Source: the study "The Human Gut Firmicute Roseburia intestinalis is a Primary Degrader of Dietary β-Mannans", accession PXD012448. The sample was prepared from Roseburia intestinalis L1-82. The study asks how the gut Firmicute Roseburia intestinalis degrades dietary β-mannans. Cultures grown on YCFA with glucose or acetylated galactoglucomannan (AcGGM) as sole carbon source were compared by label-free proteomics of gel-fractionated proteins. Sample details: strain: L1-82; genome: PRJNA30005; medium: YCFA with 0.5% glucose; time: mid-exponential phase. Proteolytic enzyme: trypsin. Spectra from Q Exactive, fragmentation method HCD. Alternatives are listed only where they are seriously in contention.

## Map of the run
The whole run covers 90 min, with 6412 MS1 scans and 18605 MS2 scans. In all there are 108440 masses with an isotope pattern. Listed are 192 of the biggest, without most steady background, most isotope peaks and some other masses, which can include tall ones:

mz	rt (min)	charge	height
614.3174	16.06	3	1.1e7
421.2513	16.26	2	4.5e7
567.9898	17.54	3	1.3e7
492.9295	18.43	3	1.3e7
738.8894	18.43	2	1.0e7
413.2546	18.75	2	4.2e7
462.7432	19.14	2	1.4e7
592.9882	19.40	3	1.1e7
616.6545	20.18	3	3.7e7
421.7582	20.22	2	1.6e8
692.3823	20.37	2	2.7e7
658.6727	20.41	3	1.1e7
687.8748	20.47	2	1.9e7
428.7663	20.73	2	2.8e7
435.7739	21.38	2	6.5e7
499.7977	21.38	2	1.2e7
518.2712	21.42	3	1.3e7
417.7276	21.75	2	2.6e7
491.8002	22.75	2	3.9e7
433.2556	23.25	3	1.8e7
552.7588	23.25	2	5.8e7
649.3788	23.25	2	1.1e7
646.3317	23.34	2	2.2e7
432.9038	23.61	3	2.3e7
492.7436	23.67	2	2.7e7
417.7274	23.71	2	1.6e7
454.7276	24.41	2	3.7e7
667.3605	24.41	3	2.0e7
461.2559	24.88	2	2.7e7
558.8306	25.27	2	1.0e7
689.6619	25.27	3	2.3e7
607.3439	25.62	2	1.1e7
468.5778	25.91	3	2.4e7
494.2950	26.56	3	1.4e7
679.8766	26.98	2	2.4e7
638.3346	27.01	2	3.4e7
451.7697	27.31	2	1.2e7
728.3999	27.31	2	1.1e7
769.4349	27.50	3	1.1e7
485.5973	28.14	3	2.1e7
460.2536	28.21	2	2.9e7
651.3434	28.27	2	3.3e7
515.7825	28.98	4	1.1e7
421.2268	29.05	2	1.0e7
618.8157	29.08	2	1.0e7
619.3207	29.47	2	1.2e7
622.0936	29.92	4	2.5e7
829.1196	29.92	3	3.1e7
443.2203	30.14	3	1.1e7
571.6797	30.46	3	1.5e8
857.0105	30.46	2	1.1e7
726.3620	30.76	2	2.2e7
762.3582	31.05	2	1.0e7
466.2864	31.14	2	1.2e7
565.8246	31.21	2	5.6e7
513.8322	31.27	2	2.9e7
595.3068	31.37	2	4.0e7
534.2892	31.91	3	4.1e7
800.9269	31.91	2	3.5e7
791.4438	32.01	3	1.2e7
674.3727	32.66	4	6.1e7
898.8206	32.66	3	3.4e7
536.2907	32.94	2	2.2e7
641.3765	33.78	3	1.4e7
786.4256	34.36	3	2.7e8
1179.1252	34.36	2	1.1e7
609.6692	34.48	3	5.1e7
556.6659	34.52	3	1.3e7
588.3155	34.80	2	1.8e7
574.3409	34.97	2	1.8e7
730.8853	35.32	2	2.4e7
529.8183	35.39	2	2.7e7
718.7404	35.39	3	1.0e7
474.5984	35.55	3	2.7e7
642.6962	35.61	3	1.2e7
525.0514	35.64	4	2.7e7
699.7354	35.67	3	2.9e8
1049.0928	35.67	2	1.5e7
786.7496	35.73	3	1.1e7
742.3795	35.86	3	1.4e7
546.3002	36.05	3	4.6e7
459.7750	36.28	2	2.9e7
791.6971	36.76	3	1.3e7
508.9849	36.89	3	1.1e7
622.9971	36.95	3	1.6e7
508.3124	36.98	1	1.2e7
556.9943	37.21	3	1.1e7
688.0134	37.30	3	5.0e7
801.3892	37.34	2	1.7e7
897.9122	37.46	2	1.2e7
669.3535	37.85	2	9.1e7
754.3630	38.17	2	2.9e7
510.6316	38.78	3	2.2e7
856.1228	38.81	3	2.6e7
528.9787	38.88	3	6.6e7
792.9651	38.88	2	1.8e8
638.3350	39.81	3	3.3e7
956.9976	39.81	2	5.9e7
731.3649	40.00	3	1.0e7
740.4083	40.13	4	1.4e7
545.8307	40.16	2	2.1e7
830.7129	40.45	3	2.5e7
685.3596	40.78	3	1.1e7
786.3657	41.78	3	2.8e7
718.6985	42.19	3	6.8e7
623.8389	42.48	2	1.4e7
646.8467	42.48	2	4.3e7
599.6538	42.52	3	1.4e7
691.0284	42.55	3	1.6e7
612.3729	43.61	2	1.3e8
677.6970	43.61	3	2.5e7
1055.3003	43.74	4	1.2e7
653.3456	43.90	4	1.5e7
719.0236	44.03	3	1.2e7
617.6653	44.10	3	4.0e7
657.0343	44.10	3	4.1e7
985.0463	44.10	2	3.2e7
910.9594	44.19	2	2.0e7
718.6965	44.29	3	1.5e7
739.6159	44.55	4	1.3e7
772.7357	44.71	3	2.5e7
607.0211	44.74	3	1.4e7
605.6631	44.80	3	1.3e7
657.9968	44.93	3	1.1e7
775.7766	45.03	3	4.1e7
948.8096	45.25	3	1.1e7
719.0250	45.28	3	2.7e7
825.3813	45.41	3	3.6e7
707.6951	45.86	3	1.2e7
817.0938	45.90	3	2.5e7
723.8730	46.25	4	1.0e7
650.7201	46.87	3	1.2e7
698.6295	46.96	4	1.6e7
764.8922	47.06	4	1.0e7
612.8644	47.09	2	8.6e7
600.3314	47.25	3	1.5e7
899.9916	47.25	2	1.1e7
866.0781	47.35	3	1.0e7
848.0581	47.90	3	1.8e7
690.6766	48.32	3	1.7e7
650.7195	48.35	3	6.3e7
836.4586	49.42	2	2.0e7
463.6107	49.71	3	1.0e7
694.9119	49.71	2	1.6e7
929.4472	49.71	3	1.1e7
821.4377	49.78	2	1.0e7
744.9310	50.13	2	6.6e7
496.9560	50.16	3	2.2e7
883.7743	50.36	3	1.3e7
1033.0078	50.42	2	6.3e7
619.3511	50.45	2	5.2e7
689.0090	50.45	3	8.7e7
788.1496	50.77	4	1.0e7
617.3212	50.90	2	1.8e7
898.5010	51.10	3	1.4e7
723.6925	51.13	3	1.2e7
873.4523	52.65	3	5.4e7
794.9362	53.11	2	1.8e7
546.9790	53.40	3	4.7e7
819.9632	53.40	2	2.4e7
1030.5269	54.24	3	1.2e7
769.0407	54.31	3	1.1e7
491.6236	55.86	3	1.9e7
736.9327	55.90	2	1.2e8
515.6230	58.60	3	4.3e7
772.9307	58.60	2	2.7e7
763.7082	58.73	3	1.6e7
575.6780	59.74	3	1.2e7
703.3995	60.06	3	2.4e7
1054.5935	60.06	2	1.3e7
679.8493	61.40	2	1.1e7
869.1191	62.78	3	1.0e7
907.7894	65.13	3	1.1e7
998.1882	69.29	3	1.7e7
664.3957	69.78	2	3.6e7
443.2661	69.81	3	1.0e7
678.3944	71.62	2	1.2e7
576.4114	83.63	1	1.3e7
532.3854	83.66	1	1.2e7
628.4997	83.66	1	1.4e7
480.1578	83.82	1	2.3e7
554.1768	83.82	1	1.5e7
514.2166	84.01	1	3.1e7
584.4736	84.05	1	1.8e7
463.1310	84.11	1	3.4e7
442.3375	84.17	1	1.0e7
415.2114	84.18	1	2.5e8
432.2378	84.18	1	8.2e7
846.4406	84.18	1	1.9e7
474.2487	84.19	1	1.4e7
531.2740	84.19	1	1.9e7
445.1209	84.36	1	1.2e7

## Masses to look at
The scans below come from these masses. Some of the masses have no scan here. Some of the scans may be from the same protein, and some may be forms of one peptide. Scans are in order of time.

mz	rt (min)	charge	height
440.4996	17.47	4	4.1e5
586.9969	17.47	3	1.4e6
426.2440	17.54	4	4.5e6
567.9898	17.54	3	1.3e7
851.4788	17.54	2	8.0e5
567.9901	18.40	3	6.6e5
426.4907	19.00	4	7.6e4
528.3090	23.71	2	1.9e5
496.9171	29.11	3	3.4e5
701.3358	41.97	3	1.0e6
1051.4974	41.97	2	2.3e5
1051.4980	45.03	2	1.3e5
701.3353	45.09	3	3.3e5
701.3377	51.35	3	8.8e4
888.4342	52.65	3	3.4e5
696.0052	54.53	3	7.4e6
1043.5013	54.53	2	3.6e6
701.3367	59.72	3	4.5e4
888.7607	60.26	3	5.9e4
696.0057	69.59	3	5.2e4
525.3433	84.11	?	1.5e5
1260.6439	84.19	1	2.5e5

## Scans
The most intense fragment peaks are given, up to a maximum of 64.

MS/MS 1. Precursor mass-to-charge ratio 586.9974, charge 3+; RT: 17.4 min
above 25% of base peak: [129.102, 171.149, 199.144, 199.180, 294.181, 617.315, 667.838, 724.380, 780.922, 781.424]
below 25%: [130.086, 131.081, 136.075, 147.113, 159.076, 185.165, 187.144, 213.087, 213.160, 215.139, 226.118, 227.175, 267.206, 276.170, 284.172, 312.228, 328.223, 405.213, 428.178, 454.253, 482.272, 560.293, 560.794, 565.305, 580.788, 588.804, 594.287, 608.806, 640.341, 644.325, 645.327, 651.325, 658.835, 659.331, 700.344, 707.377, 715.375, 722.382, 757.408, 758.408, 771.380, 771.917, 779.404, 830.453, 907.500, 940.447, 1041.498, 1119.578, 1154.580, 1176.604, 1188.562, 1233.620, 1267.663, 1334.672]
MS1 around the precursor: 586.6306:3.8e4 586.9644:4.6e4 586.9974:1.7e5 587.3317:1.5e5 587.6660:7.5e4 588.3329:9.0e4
Interpretation: VVILTGGPDK(cam)KGNEFK [low, 50%]; alternatively VVILTGGPDKK(cam)GNEFK [very low, 25%]
Positional isomers that this scan does not fully resolve.
Peaks accounted for (top candidate): 129.102 [y1-H2O]; 130.086 [y1-NH3]; 131.081 [int. TG-CO]; 147.113 [y1]; 159.076 [int. TG]; 171.149 [a2]; 185.165 [int. VI-CO]; 187.144 [int. LT-CO]; 199.144 [b2]; 199.180 [int. IL-CO]; 213.087 [int. PD]; 213.160 [int. VI]; 215.139 [int. LT]; 227.175 [int. IL]; 276.170 [y2-H2O]; 294.181 [y2]; 312.228 [b3]; 328.223 [int. ILT]; 405.213 [y3-H2O]; 454.253 [y7²⁺]; 560.293 [y9²⁺]; 560.794 [y9²⁺ M+1]; 588.804 [y10²⁺]; 594.287 [y5]; 608.806 [y11-NH3²⁺]; 617.315 [y11²⁺]; 658.835 [y12-H2O²⁺]; 659.331 [y12-NH3²⁺]; 667.838 [y12²⁺]; 715.375 [y13-H2O²⁺]; 722.382 [y6]; 724.380 [y13²⁺]; 771.917 [y14-H2O²⁺]; 780.922 [y14²⁺]; 781.424 [y14²⁺ M+1]; 830.453 [y15²⁺]; 907.500 [y7]; 1119.578 [y9]; 1176.604 [y10]; 1233.620 [y11]; 1334.672 [y12]

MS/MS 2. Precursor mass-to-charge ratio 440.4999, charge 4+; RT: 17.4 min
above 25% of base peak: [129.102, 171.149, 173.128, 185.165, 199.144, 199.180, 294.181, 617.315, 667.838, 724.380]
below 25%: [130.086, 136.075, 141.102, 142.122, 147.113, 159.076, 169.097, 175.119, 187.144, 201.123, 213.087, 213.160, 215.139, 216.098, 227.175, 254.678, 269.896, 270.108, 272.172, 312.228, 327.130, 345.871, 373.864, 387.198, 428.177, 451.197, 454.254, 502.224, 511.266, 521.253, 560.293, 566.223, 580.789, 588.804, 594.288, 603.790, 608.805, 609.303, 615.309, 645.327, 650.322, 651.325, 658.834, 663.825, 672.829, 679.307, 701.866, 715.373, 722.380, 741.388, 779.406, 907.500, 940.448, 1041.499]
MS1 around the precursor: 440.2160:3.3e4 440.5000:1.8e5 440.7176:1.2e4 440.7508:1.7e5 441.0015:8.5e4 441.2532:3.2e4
Interpretation: VVILTGGPDKK(cam)GNEFK [low, 40%]; alternatively VVILTGGPDK(cam)KGNEFK [very low, 35%]
Positional isomers that this scan does not fully resolve.
Peaks accounted for (top candidate): 129.102 [y1-H2O]; 130.086 [y1-NH3]; 147.113 [y1]; 159.076 [int. TG]; 171.149 [a2]; 185.165 [int. VI-CO]; 187.144 [int. LT-CO]; 199.144 [b2]; 199.180 [int. IL-CO]; 213.087 [int. PD]; 213.160 [int. VI]; 215.139 [int. LT]; 216.098 [int. TGG]; 227.175 [int. IL]; 270.108 [int. GPD]; 294.181 [y2]; 312.228 [b3]; 327.130 [int. GGPD]; 373.864 [y9³⁺]; 454.254 [y7²⁺]; 560.293 [y9²⁺]; 588.804 [y10²⁺]; 594.288 [y5]; 608.805 [y11-NH3²⁺]; 609.303 [y11-NH3²⁺ M+1]; 617.315 [y11²⁺]; 658.834 [y12-H2O²⁺]; 667.838 [y12²⁺]; 715.373 [y13-H2O²⁺]; 724.380 [y13²⁺]; 779.406 [y6]; 907.500 [y7]

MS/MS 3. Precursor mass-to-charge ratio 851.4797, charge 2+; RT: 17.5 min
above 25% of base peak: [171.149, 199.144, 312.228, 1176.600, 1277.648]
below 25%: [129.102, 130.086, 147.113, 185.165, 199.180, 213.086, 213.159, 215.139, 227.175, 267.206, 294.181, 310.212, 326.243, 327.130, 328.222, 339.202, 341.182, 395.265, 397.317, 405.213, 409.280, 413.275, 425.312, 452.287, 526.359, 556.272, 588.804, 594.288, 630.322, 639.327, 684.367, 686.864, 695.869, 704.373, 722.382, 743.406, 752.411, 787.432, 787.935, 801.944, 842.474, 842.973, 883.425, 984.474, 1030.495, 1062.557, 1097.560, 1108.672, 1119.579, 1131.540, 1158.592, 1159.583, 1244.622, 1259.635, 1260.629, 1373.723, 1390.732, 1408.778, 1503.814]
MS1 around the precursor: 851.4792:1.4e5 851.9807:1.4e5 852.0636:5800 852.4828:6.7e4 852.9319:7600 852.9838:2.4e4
Interpretation: VVILTGGPDKKGNEFK [very high, 99%]
Peaks accounted for: 129.102 [y1-H2O]; 130.086 [y1-NH3]; 147.113 [y1]; 171.149 [a2]; 185.165 [int. VI-CO]; 199.144 [b2]; 199.180 [int. IL-CO]; 213.086 [int. PD]; 213.159 [int. VI]; 215.139 [int. LT]; 227.175 [int. IL]; 294.181 [y2]; 310.212 [int. ILT-H2O]; 312.228 [b3]; 326.243 [int. VIL]; 327.130 [int. GGPD]; 328.222 [int. ILT]; 341.182 [int. PDK]; 397.317 [a4]; 405.213 [y3-H2O]; 425.312 [b4]; 526.359 [b5]; 588.804 [y11²⁺]; 594.288 [y5]; 630.322 [y12-H2O²⁺]; 639.327 [y12²⁺]; 686.864 [y13-H2O²⁺]; 695.869 [y13²⁺]; 704.373 [y6-H2O]; 722.382 [y6]; 743.406 [y14-H2O²⁺]; 752.411 [y14²⁺]; 801.944 [y15²⁺]; 842.474 [prec-H2O²⁺]; 842.973 [prec-NH3²⁺]; 1062.557 [y9]; 1108.672 [b11]; 1119.579 [y10]; 1158.592 [y11-H2O]; 1159.583 [y11-NH3]; 1176.600 [y11]; 1259.635 [y12-H2O]; 1260.629 [y12-NH3]; 1277.648 [y12]; 1390.732 [y13]; 1408.778 [b14]; 1503.814 [y14]

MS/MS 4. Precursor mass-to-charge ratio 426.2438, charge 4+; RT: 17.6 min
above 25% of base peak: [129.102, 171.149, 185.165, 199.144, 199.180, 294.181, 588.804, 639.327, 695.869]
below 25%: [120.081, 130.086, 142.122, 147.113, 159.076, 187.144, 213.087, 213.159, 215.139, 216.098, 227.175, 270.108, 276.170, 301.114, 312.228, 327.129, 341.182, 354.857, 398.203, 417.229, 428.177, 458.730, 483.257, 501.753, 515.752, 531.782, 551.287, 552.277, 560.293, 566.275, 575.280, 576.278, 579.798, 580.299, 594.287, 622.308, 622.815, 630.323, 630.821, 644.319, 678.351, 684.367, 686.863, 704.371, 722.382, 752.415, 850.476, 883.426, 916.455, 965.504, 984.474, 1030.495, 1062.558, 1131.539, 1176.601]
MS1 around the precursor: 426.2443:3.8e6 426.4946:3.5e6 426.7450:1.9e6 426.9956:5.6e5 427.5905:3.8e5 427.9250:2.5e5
The same neutral mass as scan 3, at another charge and at about the same time. Shared peaks include scan 3's y5, y6, y9, y11, y11²⁺, y12²⁺, y13²⁺ and y14²⁺.
Interpretation: VVILTGGPDKKGNEFK [very high, 99%]
Peaks accounted for: 120.081 [immonium F]; 129.102 [y1-H2O]; 130.086 [y1-NH3]; 147.113 [y1]; 159.076 [int. TG]; 171.149 [a2]; 185.165 [int. VI-CO]; 187.144 [int. LT-CO]; 199.144 [b2]; 199.180 [int. IL-CO]; 213.087 [int. PD]; 213.159 [int. VI]; 215.139 [int. LT]; 216.098 [int. TGG]; 227.175 [int. IL]; 270.108 [int. GPD]; 276.170 [y2-H2O]; 294.181 [y2]; 301.114 [int. GNE]; 312.228 [b3]; 327.129 [int. GGPD]; 341.182 [int. PDK]; 354.857 [y9³⁺]; 398.203 [int. GPDK]; 417.229 [y7-NH3²⁺]; 483.257 [y8²⁺]; 531.782 [y9²⁺]; 551.287 [y10-H2O²⁺]; 560.293 [y10²⁺]; 576.278 [y5-H2O]; 579.798 [y11-H2O²⁺]; 580.299 [y11-H2O²⁺ M+1]; 588.804 [y11²⁺]; 594.287 [y5]; 630.323 [y12-H2O²⁺]; 630.821 [y12-H2O²⁺ M+1]; 639.327 [y12²⁺]; 686.863 [y13-H2O²⁺]; 695.869 [y13²⁺]; 704.371 [y6-H2O]; 722.382 [y6]; 752.415 [y14²⁺]; 850.476 [y7]; 965.504 [y8]; 1062.558 [y9]; 1176.601 [y11]

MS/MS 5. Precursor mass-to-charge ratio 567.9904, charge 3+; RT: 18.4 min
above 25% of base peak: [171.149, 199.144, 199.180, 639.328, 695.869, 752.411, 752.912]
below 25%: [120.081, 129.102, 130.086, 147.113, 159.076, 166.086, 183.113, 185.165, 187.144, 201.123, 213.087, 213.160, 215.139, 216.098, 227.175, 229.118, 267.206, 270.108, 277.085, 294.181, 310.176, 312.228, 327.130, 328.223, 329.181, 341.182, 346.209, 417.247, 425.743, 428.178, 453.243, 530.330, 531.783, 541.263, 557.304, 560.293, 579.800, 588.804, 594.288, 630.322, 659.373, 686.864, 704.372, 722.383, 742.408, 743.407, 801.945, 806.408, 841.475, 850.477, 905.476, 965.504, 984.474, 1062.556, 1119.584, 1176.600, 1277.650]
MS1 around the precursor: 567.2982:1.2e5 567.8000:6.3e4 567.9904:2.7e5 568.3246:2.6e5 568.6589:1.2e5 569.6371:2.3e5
The same neutral mass as scan 4, at another charge. Shared peaks include scan 4's y9, y9²⁺, y10²⁺, y11, y11²⁺, y12²⁺, y13²⁺ and y14²⁺.
Interpretation: VVILTGGPDKKGNEFK [very high, 99%]
Peaks accounted for: 120.081 [immonium F]; 129.102 [y1-H2O]; 130.086 [y1-NH3]; 147.113 [y1]; 159.076 [int. TG]; 171.149 [a2]; 185.165 [int. VI-CO]; 187.144 [int. LT-CO]; 199.144 [b2]; 199.180 [int. IL-CO]; 213.087 [int. PD]; 213.160 [int. VI]; 215.139 [int. LT]; 216.098 [int. TGG]; 227.175 [int. IL]; 270.108 [int. GPD]; 294.181 [y2]; 312.228 [b3]; 327.130 [int. GGPD]; 328.223 [int. ILT]; 329.181 [int. LTGG]; 341.182 [int. PDK]; 425.743 [y7²⁺]; 531.783 [y9²⁺]; 560.293 [y10²⁺]; 579.800 [y11-H2O²⁺]; 588.804 [y11²⁺]; 594.288 [y5]; 630.322 [y12-H2O²⁺]; 639.328 [y12²⁺]; 686.864 [y13-H2O²⁺]; 695.869 [y13²⁺]; 704.372 [y6-H2O]; 722.383 [y6]; 743.407 [y14-H2O²⁺]; 752.411 [y14²⁺]; 752.912 [y14²⁺ M+1]; 801.945 [y15²⁺]; 850.477 [y7]; 965.504 [y8]; 1062.556 [y9]; 1119.584 [y10]; 1176.600 [y11]; 1277.650 [y12]

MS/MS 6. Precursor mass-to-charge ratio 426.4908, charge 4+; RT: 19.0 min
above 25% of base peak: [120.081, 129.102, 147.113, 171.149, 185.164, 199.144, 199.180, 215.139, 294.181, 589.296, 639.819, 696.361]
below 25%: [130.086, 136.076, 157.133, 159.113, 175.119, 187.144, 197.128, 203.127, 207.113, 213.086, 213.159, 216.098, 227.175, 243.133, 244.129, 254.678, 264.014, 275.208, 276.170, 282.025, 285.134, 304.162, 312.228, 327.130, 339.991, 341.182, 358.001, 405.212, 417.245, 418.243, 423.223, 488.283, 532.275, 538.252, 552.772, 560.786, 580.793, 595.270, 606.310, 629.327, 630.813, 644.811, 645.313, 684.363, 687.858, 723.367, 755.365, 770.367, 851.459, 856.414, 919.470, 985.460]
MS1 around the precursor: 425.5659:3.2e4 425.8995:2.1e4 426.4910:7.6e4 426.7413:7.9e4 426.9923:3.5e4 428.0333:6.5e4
Compared with scan 5, the neutral mass is about 0.98 Da heavier. Recurring here: that scan's b2, b3, y1 and y2. Shifted by that mass, divided by the ion's charge: that scan's y5 to 595.270, y6 to 723.367, y7 to 851.459, y9²⁺ to 532.275, y10²⁺ to 560.786.
Interpretation: VVILTGGPDKKGN(deam)EFK [very high, 99%]
Peaks accounted for: 120.081 [immonium F]; 129.102 [y1-H2O]; 130.086 [y1-NH3]; 147.113 [y1]; 171.149 [a2]; 185.164 [int. VI-CO]; 187.144 [int. LT-CO]; 197.128 [int. LT-H2O]; 199.144 [b2]; 199.180 [int. IL-CO]; 213.086 [int. PD]; 213.159 [int. VI]; 215.139 [int. LT]; 216.098 [int. TGG]; 227.175 [int. IL]; 244.129 [int. DK]; 276.170 [y2-H2O]; 294.181 [y2]; 312.228 [b3]; 327.130 [int. GGPD]; 341.182 [int. PDK]; 405.212 [y3-H2O]; 423.223 [y3]; 532.275 [y9²⁺]; 538.252 [y4]; 560.786 [y10²⁺]; 589.296 [y11²⁺]; 595.270 [y5]; 630.813 [y12-H2O²⁺]; 639.819 [y12²⁺]; 696.361 [y13²⁺]; 723.367 [y6]; 851.459 [y7]

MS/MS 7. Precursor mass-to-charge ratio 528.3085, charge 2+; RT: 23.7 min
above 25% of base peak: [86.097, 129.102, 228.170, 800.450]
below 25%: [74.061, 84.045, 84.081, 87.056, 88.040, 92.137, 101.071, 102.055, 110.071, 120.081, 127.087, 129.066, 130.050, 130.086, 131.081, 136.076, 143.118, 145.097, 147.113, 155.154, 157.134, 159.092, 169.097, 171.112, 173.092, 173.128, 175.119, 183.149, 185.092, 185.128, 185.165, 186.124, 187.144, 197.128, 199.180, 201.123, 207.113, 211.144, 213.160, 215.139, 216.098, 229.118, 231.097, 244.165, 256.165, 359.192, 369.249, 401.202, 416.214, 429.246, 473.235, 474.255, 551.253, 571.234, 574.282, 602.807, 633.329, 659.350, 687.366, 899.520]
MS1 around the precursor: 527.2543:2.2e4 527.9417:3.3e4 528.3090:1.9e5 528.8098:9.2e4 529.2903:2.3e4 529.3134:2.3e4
Relative to scan 3, the neutral mass is about 646.34 Da lighter. Recurring here: that scan's y1. Shifted by that mass: scan 3's y9 to 416.214 (y4 here), y10 to 473.235 (y5 here).
Interpretation: (cam)-VVILTGGPDK [high, 85%]
Peaks accounted for: 74.061 [immonium T]; 84.081 [immonium K-NH3]; 86.097 [immonium L/I]; 88.040 [immonium D]; 129.102 [a1]; 130.086 [y1-NH3]; 147.113 [y1]; 185.165 [int. VI-CO]; 187.144 [int. LT-CO]; 197.128 [int. LT-H2O]; 213.160 [int. VI]; 215.139 [int. LT]; 216.098 [int. TGG]; 228.170 [a2]; 256.165 [b2]; 359.192 [y3]; 369.249 [b3]; 416.214 [y4]; 473.235 [y5]; 574.282 [y6]; 687.366 [y7]; 800.450 [y8]; 899.520 [y9]

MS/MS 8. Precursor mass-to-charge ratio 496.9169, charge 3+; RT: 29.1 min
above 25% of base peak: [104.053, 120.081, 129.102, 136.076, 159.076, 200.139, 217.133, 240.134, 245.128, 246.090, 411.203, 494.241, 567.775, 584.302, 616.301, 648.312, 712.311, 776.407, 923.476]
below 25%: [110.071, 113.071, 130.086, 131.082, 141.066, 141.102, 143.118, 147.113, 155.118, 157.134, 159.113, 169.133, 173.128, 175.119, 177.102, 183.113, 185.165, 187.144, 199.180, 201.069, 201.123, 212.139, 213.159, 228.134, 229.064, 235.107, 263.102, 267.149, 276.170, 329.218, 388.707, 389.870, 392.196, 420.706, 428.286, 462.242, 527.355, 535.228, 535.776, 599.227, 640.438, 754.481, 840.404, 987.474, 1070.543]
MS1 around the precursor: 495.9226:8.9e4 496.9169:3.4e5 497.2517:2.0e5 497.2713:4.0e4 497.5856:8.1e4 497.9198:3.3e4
Interpretation: ASVPFFKLM(ox)NM(diox)R [high, 90%]
Peaks accounted for: 104.053 [immonium M]; 120.081 [immonium F]; 131.082 [a2]; 141.066 [b2-H2O]; 159.076 [b2]; 175.119 [y1]; 240.134 [b3-H2O]; 388.707 [y6-CH4SO²⁺]; 392.196 [int. PFF]; 411.203 [y9³⁺]; 420.706 [y6²⁺]; 462.242 [y7-CH4SO²⁺]; 494.241 [y7²⁺]; 535.228 [y4-CH4SO]; 535.776 [y8-CH4SO²⁺]; 567.775 [y8²⁺]; 584.302 [y9-CH4SO²⁺]; 599.227 [y4]; 616.301 [y9²⁺]; 648.312 [y5-CH4SO]; 712.311 [y5]; 776.407 [y6-CH4SO]; 840.404 [y6]; 923.476 [y7-CH4SO]; 987.474 [y7]; 1070.543 [y8-CH4SO]

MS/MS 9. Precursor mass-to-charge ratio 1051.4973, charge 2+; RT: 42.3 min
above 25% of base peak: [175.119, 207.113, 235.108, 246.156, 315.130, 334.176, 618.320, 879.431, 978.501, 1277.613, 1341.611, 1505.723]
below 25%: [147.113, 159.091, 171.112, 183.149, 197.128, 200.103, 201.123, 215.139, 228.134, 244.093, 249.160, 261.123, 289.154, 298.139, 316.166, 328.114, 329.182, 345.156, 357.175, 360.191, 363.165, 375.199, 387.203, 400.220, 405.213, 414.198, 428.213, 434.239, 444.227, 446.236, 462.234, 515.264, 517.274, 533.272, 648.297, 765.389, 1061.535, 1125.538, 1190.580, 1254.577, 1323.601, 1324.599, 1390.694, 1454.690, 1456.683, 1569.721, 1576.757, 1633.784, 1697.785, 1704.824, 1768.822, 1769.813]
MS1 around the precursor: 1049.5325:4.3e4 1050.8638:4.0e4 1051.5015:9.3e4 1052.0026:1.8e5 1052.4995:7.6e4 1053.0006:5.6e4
Interpretation: SFVAGADISEM(ox)VNFTAAEAR [very high, 99%]
Peaks accounted for: 171.112 [int. VA]; 175.119 [y1]; 200.103 [int. AGA]; 201.123 [int. IS]; 207.113 [a2]; 228.134 [int. VAG]; 235.108 [b2]; 244.093 [int. GAD]; 246.156 [y2]; 315.130 [int. AGAD]; 316.166 [b3-H2O]; 334.176 [b3]; 345.156 [int. NFT-H2O]; 357.175 [int. GADI]; 363.165 [int. NFT]; 375.199 [y3]; 387.203 [b4-H2O]; 405.213 [b4]; 434.239 [a5]; 444.227 [b5-H2O]; 446.236 [y4]; 462.234 [b5]; 515.264 [b6-H2O]; 517.274 [y5]; 533.272 [b6]; 618.320 [y6]; 648.297 [b7]; 765.389 [y7]; 879.431 [y8]; 978.501 [y9]; 1061.535 [y10-CH4SO]; 1125.538 [y10]; 1190.580 [y11-CH4SO]; 1254.577 [y11]; 1277.613 [y12-CH4SO]; 1323.601 [y12-H2O]; 1324.599 [y12-H2O M+1]; 1341.611 [y12]; 1390.694 [y13-CH4SO]; 1454.690 [y13]; 1505.723 [y14-CH4SO]; 1569.721 [y14]; 1576.757 [y15-CH4SO]; 1633.784 [y16-CH4SO]; 1697.785 [y16]; 1704.824 [y17-CH4SO]; 1768.822 [y17]; 1769.813 [y17 M+1]

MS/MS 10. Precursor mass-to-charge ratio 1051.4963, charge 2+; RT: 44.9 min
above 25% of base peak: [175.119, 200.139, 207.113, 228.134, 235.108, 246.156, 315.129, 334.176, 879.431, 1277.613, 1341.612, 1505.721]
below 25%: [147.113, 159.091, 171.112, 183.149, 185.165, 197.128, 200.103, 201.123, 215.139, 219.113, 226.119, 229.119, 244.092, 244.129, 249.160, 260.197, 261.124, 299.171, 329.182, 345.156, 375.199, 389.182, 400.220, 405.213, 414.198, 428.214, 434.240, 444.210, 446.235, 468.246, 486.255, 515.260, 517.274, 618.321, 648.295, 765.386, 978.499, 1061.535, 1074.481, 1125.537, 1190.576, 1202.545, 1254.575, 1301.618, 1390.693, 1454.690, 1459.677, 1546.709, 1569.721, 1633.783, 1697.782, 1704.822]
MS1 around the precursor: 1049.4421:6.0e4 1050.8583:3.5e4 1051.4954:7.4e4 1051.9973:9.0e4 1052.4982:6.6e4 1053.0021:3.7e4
The same precursor as scan 9, but 3 min later. Shared peaks include scan 9's y8, y9, y10, y11, y12, y13, y14 and y16.
Interpretation: SFVAGADISEM(ox)VNFTAAEAR [very high, 99%]
Peaks accounted for: 171.112 [int. VA]; 175.119 [y1]; 200.103 [int. AGA]; 201.123 [int. IS]; 207.113 [a2]; 226.119 [int. TAA-H2O]; 228.134 [int. VAG]; 229.119 [int. DI]; 235.108 [b2]; 244.092 [int. GAD]; 244.129 [int. TAA]; 246.156 [y2]; 299.171 [int. VAGA]; 315.129 [int. AGAD]; 334.176 [b3]; 375.199 [y3]; 405.213 [b4]; 446.235 [y4]; 515.260 [b6-H2O]; 517.274 [y5]; 618.321 [y6]; 648.295 [b7]; 765.386 [y7]; 879.431 [y8]; 978.499 [y9]; 1061.535 [y10-CH4SO]; 1125.537 [y10]; 1190.576 [y11-CH4SO]; 1254.575 [y11]; 1277.613 [y12-CH4SO]; 1341.612 [y12]; 1390.693 [y13-CH4SO]; 1454.690 [y13]; 1505.721 [y14-CH4SO]; 1569.721 [y14]; 1633.783 [y16-CH4SO]; 1697.782 [y16]; 1704.822 [y17-CH4SO]

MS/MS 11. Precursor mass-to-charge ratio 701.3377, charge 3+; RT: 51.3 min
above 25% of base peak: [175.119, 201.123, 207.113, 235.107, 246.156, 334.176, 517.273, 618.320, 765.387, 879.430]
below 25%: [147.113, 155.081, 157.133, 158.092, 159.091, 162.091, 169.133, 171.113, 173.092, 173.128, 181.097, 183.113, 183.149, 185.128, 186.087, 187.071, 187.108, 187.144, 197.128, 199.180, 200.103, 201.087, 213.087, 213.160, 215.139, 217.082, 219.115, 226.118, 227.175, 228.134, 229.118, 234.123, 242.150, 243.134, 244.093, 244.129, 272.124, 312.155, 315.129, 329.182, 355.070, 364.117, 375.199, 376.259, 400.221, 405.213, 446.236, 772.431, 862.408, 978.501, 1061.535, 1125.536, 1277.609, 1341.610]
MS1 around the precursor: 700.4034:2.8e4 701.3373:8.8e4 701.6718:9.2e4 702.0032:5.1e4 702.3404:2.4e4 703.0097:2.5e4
Same neutral mass as scan 9, in a different charge state, but 9 min later. The peaks in common include scan 9's y4, y5, y6, y7, y8, y9, y10 and y12.
Interpretation: SFVAGADISEM(ox)VNFTAAEAR [very high, 99%]
Peaks accounted for: 155.081 [int. TA-H2O]; 158.092 [y1-NH3]; 171.113 [int. VA]; 173.092 [int. TA]; 173.128 [int. IS-CO]; 175.119 [y1]; 183.113 [int. IS-H2O]; 187.071 [int. AD]; 200.103 [int. AGA]; 201.087 [int. AE]; 201.123 [int. IS]; 207.113 [a2]; 217.082 [int. SE]; 226.118 [int. TAA-H2O]; 228.134 [int. VAG]; 229.118 [int. DI]; 235.107 [b2]; 244.093 [int. GAD]; 244.129 [int. TAA]; 246.156 [y2]; 272.124 [int. AAE]; 315.129 [int. AGAD]; 334.176 [b3]; 364.117 [int. SEM(ox)]; 375.199 [y3]; 405.213 [b4]; 446.236 [y4]; 517.273 [y5]; 618.320 [y6]; 765.387 [y7]; 862.408 [y8-NH3]; 879.430 [y8]; 978.501 [y9]; 1061.535 [y10-CH4SO]; 1125.536 [y10]; 1277.609 [y12-CH4SO]; 1341.610 [y12]

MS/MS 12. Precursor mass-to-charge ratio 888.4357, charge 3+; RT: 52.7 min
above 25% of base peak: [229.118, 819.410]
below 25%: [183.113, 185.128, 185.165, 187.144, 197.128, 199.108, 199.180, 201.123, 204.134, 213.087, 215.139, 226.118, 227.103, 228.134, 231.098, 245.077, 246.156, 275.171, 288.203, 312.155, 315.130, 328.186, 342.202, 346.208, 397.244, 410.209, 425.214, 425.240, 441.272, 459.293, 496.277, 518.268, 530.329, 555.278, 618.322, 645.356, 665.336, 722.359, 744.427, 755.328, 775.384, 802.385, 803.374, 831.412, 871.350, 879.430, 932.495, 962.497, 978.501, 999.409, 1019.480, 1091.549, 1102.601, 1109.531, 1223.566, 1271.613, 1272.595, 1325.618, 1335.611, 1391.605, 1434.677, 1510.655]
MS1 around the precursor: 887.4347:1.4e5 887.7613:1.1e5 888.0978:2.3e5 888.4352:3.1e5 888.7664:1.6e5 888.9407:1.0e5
Interpretation: GNEFKSFVAGADISEMVNFTAAEAR at M+2 [high, 85%]
Peaks accounted for: 246.156 [y2]; 555.278 [y10²⁺]; 618.322 [y6]; 879.430 [y8]; 978.501 [y9]; 1019.480 [b10-H2O]; 1109.531 [y10]; 1223.566 [b12]; 1325.618 [y12]

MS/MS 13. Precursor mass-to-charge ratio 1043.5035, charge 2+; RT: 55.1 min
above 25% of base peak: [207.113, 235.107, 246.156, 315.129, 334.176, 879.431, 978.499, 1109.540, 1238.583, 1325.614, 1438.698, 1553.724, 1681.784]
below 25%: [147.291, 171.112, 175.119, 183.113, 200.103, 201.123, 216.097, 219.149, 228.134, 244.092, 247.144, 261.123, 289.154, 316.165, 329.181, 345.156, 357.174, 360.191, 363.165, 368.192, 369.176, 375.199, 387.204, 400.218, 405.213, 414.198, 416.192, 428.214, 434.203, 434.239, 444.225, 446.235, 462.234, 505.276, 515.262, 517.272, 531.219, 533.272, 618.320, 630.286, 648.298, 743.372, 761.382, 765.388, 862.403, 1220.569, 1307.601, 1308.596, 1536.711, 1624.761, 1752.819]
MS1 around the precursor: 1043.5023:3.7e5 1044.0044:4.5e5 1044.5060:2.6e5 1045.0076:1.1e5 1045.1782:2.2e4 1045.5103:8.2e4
Compared with scan 10, the neutral mass is about 15.99 Da lighter. The peaks in common include scan 10's y2, y3, y4, y5, y6, y7, y8 and y9. Shifted by that mass: scan 10's y10 to 1109.540, y11 to 1238.583, y12 to 1325.614, y13 to 1438.698, y14 to 1553.724.
Interpretation: SFVAGADISEMVNFTAAEAR [very high, 99%]
Peaks accounted for: 171.112 [int. VA]; 175.119 [y1]; 183.113 [int. IS-H2O]; 200.103 [int. AGA]; 201.123 [int. IS]; 207.113 [a2]; 219.149 [int. FV-CO]; 228.134 [int. VAG]; 235.107 [b2]; 244.092 [int. GAD]; 246.156 [y2]; 247.144 [int. FV]; 315.129 [int. AGAD]; 316.165 [b3-H2O]; 334.176 [b3]; 345.156 [int. MVN]; 357.174 [int. GADI]; 363.165 [int. NFT]; 375.199 [y3]; 387.204 [b4-H2O]; 405.213 [b4]; 434.203 [int. NFTA]; 434.239 [a5]; 444.225 [b5-H2O]; 446.235 [y4]; 462.234 [b5]; 505.276 [a6]; 515.262 [b6-H2O]; 517.272 [y5]; 533.272 [b6]; 618.320 [y6]; 630.286 [b7-H2O]; 648.298 [b7]; 743.372 [b8-H2O]; 761.382 [b8]; 765.388 [y7]; 862.403 [y8-NH3]; 879.431 [y8]; 978.499 [y9]; 1109.540 [y10]; 1220.569 [y11-H2O]; 1238.583 [y11]; 1307.601 [y12-H2O]; 1308.596 [y12-NH3]; 1325.614 [y12]; 1438.698 [y13]; 1536.711 [y14-NH3]; 1553.724 [y14]; 1624.761 [y15]; 1681.784 [y16]; 1752.819 [y17]

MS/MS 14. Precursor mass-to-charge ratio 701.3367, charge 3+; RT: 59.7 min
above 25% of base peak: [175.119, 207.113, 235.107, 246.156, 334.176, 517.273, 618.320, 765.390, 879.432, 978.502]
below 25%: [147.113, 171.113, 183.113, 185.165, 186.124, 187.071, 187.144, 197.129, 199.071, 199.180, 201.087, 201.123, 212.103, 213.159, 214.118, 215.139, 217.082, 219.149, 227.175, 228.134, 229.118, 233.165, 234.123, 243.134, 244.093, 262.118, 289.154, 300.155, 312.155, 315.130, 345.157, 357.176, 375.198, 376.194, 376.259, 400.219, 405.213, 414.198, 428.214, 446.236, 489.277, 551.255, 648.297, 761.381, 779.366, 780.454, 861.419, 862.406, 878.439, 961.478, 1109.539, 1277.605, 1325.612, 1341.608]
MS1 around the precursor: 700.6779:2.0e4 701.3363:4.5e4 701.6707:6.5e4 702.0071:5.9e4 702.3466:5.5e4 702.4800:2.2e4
The same precursor as scan 11, but 8 min later. Shared peaks include that scan's y3, y4, y5, y6, y7, y8, y9 and y12.
Interpretation: SFVAGADISEM(ox)VNFTAAEAR [very high, 99%]
Peaks accounted for: 171.113 [int. VA]; 175.119 [y1]; 183.113 [int. IS-H2O]; 186.124 [int. VN-CO]; 187.071 [int. AD]; 199.071 [int. SE-H2O]; 201.087 [int. AE]; 201.123 [int. IS]; 207.113 [a2]; 214.118 [int. VN]; 217.082 [int. SE]; 228.134 [int. VAG]; 229.118 [int. DI]; 234.123 [int. NF-CO]; 235.107 [b2]; 244.093 [int. GAD]; 246.156 [y2]; 262.118 [int. NF]; 300.155 [int. ADI]; 315.130 [int. AGAD]; 334.176 [b3]; 357.176 [int. GADI]; 375.198 [y3]; 405.213 [b4]; 446.236 [y4]; 517.273 [y5]; 618.320 [y6]; 648.297 [b7]; 761.381 [b8]; 765.390 [y7]; 861.419 [y8-H2O]; 862.406 [y8-NH3]; 879.432 [y8]; 961.478 [y9-NH3]; 978.502 [y9]; 1277.605 [y12-CH4SO]; 1341.608 [y12]

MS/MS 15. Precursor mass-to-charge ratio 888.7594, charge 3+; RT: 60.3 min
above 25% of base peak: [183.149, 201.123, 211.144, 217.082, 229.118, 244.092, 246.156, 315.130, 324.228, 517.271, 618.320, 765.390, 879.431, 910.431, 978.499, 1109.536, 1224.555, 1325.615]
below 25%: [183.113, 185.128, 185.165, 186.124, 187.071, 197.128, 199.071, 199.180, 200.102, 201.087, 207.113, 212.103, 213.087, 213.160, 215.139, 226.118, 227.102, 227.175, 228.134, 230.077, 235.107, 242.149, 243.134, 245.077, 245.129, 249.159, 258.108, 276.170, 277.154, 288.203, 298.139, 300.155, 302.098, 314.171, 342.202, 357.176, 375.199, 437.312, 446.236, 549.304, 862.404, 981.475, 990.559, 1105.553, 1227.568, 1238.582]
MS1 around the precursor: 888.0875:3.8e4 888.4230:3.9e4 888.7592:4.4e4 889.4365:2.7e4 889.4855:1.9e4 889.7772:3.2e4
Interpretation: GN(deam)EFKSFVAGADISEMVNFTAAEAR at M+2 [high, 90%]
Peaks accounted for: 183.113 [int. IS-H2O]; 187.071 [int. AD]; 199.071 [int. SE-H2O]; 200.102 [int. AGA]; 201.087 [int. AE]; 201.123 [int. IS]; 207.113 [int. SF-CO]; 217.082 [int. SE]; 228.134 [int. VAG]; 229.118 [int. DI]; 235.107 [int. SF]; 244.092 [int. GAD]; 245.077 [int. N(deam)E]; 246.156 [y2]; 276.170 [int. FK]; 300.155 [int. ADI]; 302.098 [b3]; 315.130 [int. AGAD]; 357.176 [int. GADI]; 375.199 [y3]; 446.236 [y4]; 517.271 [y5]; 618.320 [y6]; 765.390 [y7]; 862.404 [y8-NH3]; 879.431 [y8]; 910.431 [b8]; 978.499 [y9]; 981.475 [b9]; 1224.555 [b12]; 1238.582 [y11]; 1325.615 [y12]

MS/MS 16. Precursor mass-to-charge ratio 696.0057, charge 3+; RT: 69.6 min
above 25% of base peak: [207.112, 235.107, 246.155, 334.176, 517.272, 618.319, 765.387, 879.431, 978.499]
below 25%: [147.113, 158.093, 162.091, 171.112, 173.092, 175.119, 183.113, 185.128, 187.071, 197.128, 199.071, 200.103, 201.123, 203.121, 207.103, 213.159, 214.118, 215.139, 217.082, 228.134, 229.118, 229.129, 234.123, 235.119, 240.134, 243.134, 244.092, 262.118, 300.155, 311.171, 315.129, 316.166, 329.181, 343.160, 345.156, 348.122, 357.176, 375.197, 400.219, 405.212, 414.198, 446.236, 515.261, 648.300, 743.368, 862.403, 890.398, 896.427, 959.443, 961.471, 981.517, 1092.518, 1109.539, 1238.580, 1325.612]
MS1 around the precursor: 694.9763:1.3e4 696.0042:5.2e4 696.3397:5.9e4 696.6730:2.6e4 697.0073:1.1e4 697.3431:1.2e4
The same neutral mass as scan 13, in a different charge state, but 15 min later. Shared peaks include scan 13's y5, y6, y7, y8, y9, y10, y11 and y12.
Interpretation: SFVAGADISEMVNFTAAEAR [very high, 99%]
Peaks accounted for: 158.093 [y1-NH3]; 171.112 [int. VA]; 173.092 [int. TA]; 175.119 [y1]; 183.113 [int. IS-H2O]; 187.071 [int. AD]; 199.071 [int. SE-H2O]; 200.103 [int. AGA]; 201.123 [int. IS]; 207.112 [a2]; 214.118 [int. VN]; 217.082 [int. SE]; 228.134 [int. VAG]; 229.118 [int. DI]; 229.129 [y2-NH3]; 234.123 [int. NF-CO]; 235.107 [b2]; 244.092 [int. GAD]; 246.155 [y2]; 262.118 [int. NF]; 300.155 [int. ADI]; 315.129 [int. AGAD]; 316.166 [b3-H2O]; 334.176 [b3]; 343.160 [int. AAEA]; 345.156 [int. MVN]; 348.122 [int. SEM]; 357.176 [int. GADI]; 375.197 [y3]; 405.212 [b4]; 446.236 [y4]; 515.261 [b6-H2O]; 517.272 [y5]; 618.319 [y6]; 648.300 [b7]; 743.368 [b8-H2O]; 765.387 [y7]; 862.403 [y8-NH3]; 879.431 [y8]; 959.443 [b10-H2O]; 961.471 [y9-NH3]; 978.499 [y9]; 1092.518 [y10-NH3]; 1109.539 [y10]; 1238.580 [y11]; 1325.612 [y12]

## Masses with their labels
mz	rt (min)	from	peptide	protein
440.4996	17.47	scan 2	VVILTGGPDKK(cam)GNEFK (only a guess)	crt, if the peptide is right
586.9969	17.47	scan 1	VVILTGGPDK(cam)KGNEFK (only a guess)	crt, if the peptide is right
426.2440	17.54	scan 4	VVILTGGPDKKGNEFK	crt
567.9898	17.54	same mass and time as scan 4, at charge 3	VVILTGGPDKKGNEFK	crt
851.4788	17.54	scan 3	VVILTGGPDKKGNEFK	crt
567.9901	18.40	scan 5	VVILTGGPDKKGNEFK	crt
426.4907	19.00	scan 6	VVILTGGPDKKGN(deam)EFK	crt
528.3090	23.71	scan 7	(cam)-VVILTGGPDK	crt
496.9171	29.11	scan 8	ASVPFFKLM(ox)NM(diox)R	crt
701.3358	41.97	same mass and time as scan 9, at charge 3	SFVAGADISEM(ox)VNFTAAEAR	crt
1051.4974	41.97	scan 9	SFVAGADISEM(ox)VNFTAAEAR	crt
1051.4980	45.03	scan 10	SFVAGADISEM(ox)VNFTAAEAR	crt
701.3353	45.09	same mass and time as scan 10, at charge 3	SFVAGADISEM(ox)VNFTAAEAR	crt
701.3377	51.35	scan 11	SFVAGADISEM(ox)VNFTAAEAR	crt
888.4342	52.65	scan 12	GNEFKSFVAGADISEMVNFTAAEAR at M+2	crt
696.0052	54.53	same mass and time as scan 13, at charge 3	SFVAGADISEMVNFTAAEAR	crt
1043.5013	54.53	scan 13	SFVAGADISEMVNFTAAEAR	crt
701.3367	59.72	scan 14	SFVAGADISEM(ox)VNFTAAEAR	crt
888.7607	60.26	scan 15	GN(deam)EFKSFVAGADISEMVNFTAAEAR at M+2	crt
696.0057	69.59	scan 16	SFVAGADISEMVNFTAAEAR	crt
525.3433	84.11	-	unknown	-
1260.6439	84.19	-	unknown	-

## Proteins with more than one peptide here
- Scans 3, 4, 5, 6, 7, 8, 9, 10, 11, 12, 13, 14, 15 and 16: 5 peptides of short-chain-enoyl-CoA hydratase (crt, C7G753). These scans cover residues 52-87 and 93-104 of its 267 residues. Scans 1 and 2 may belong here too.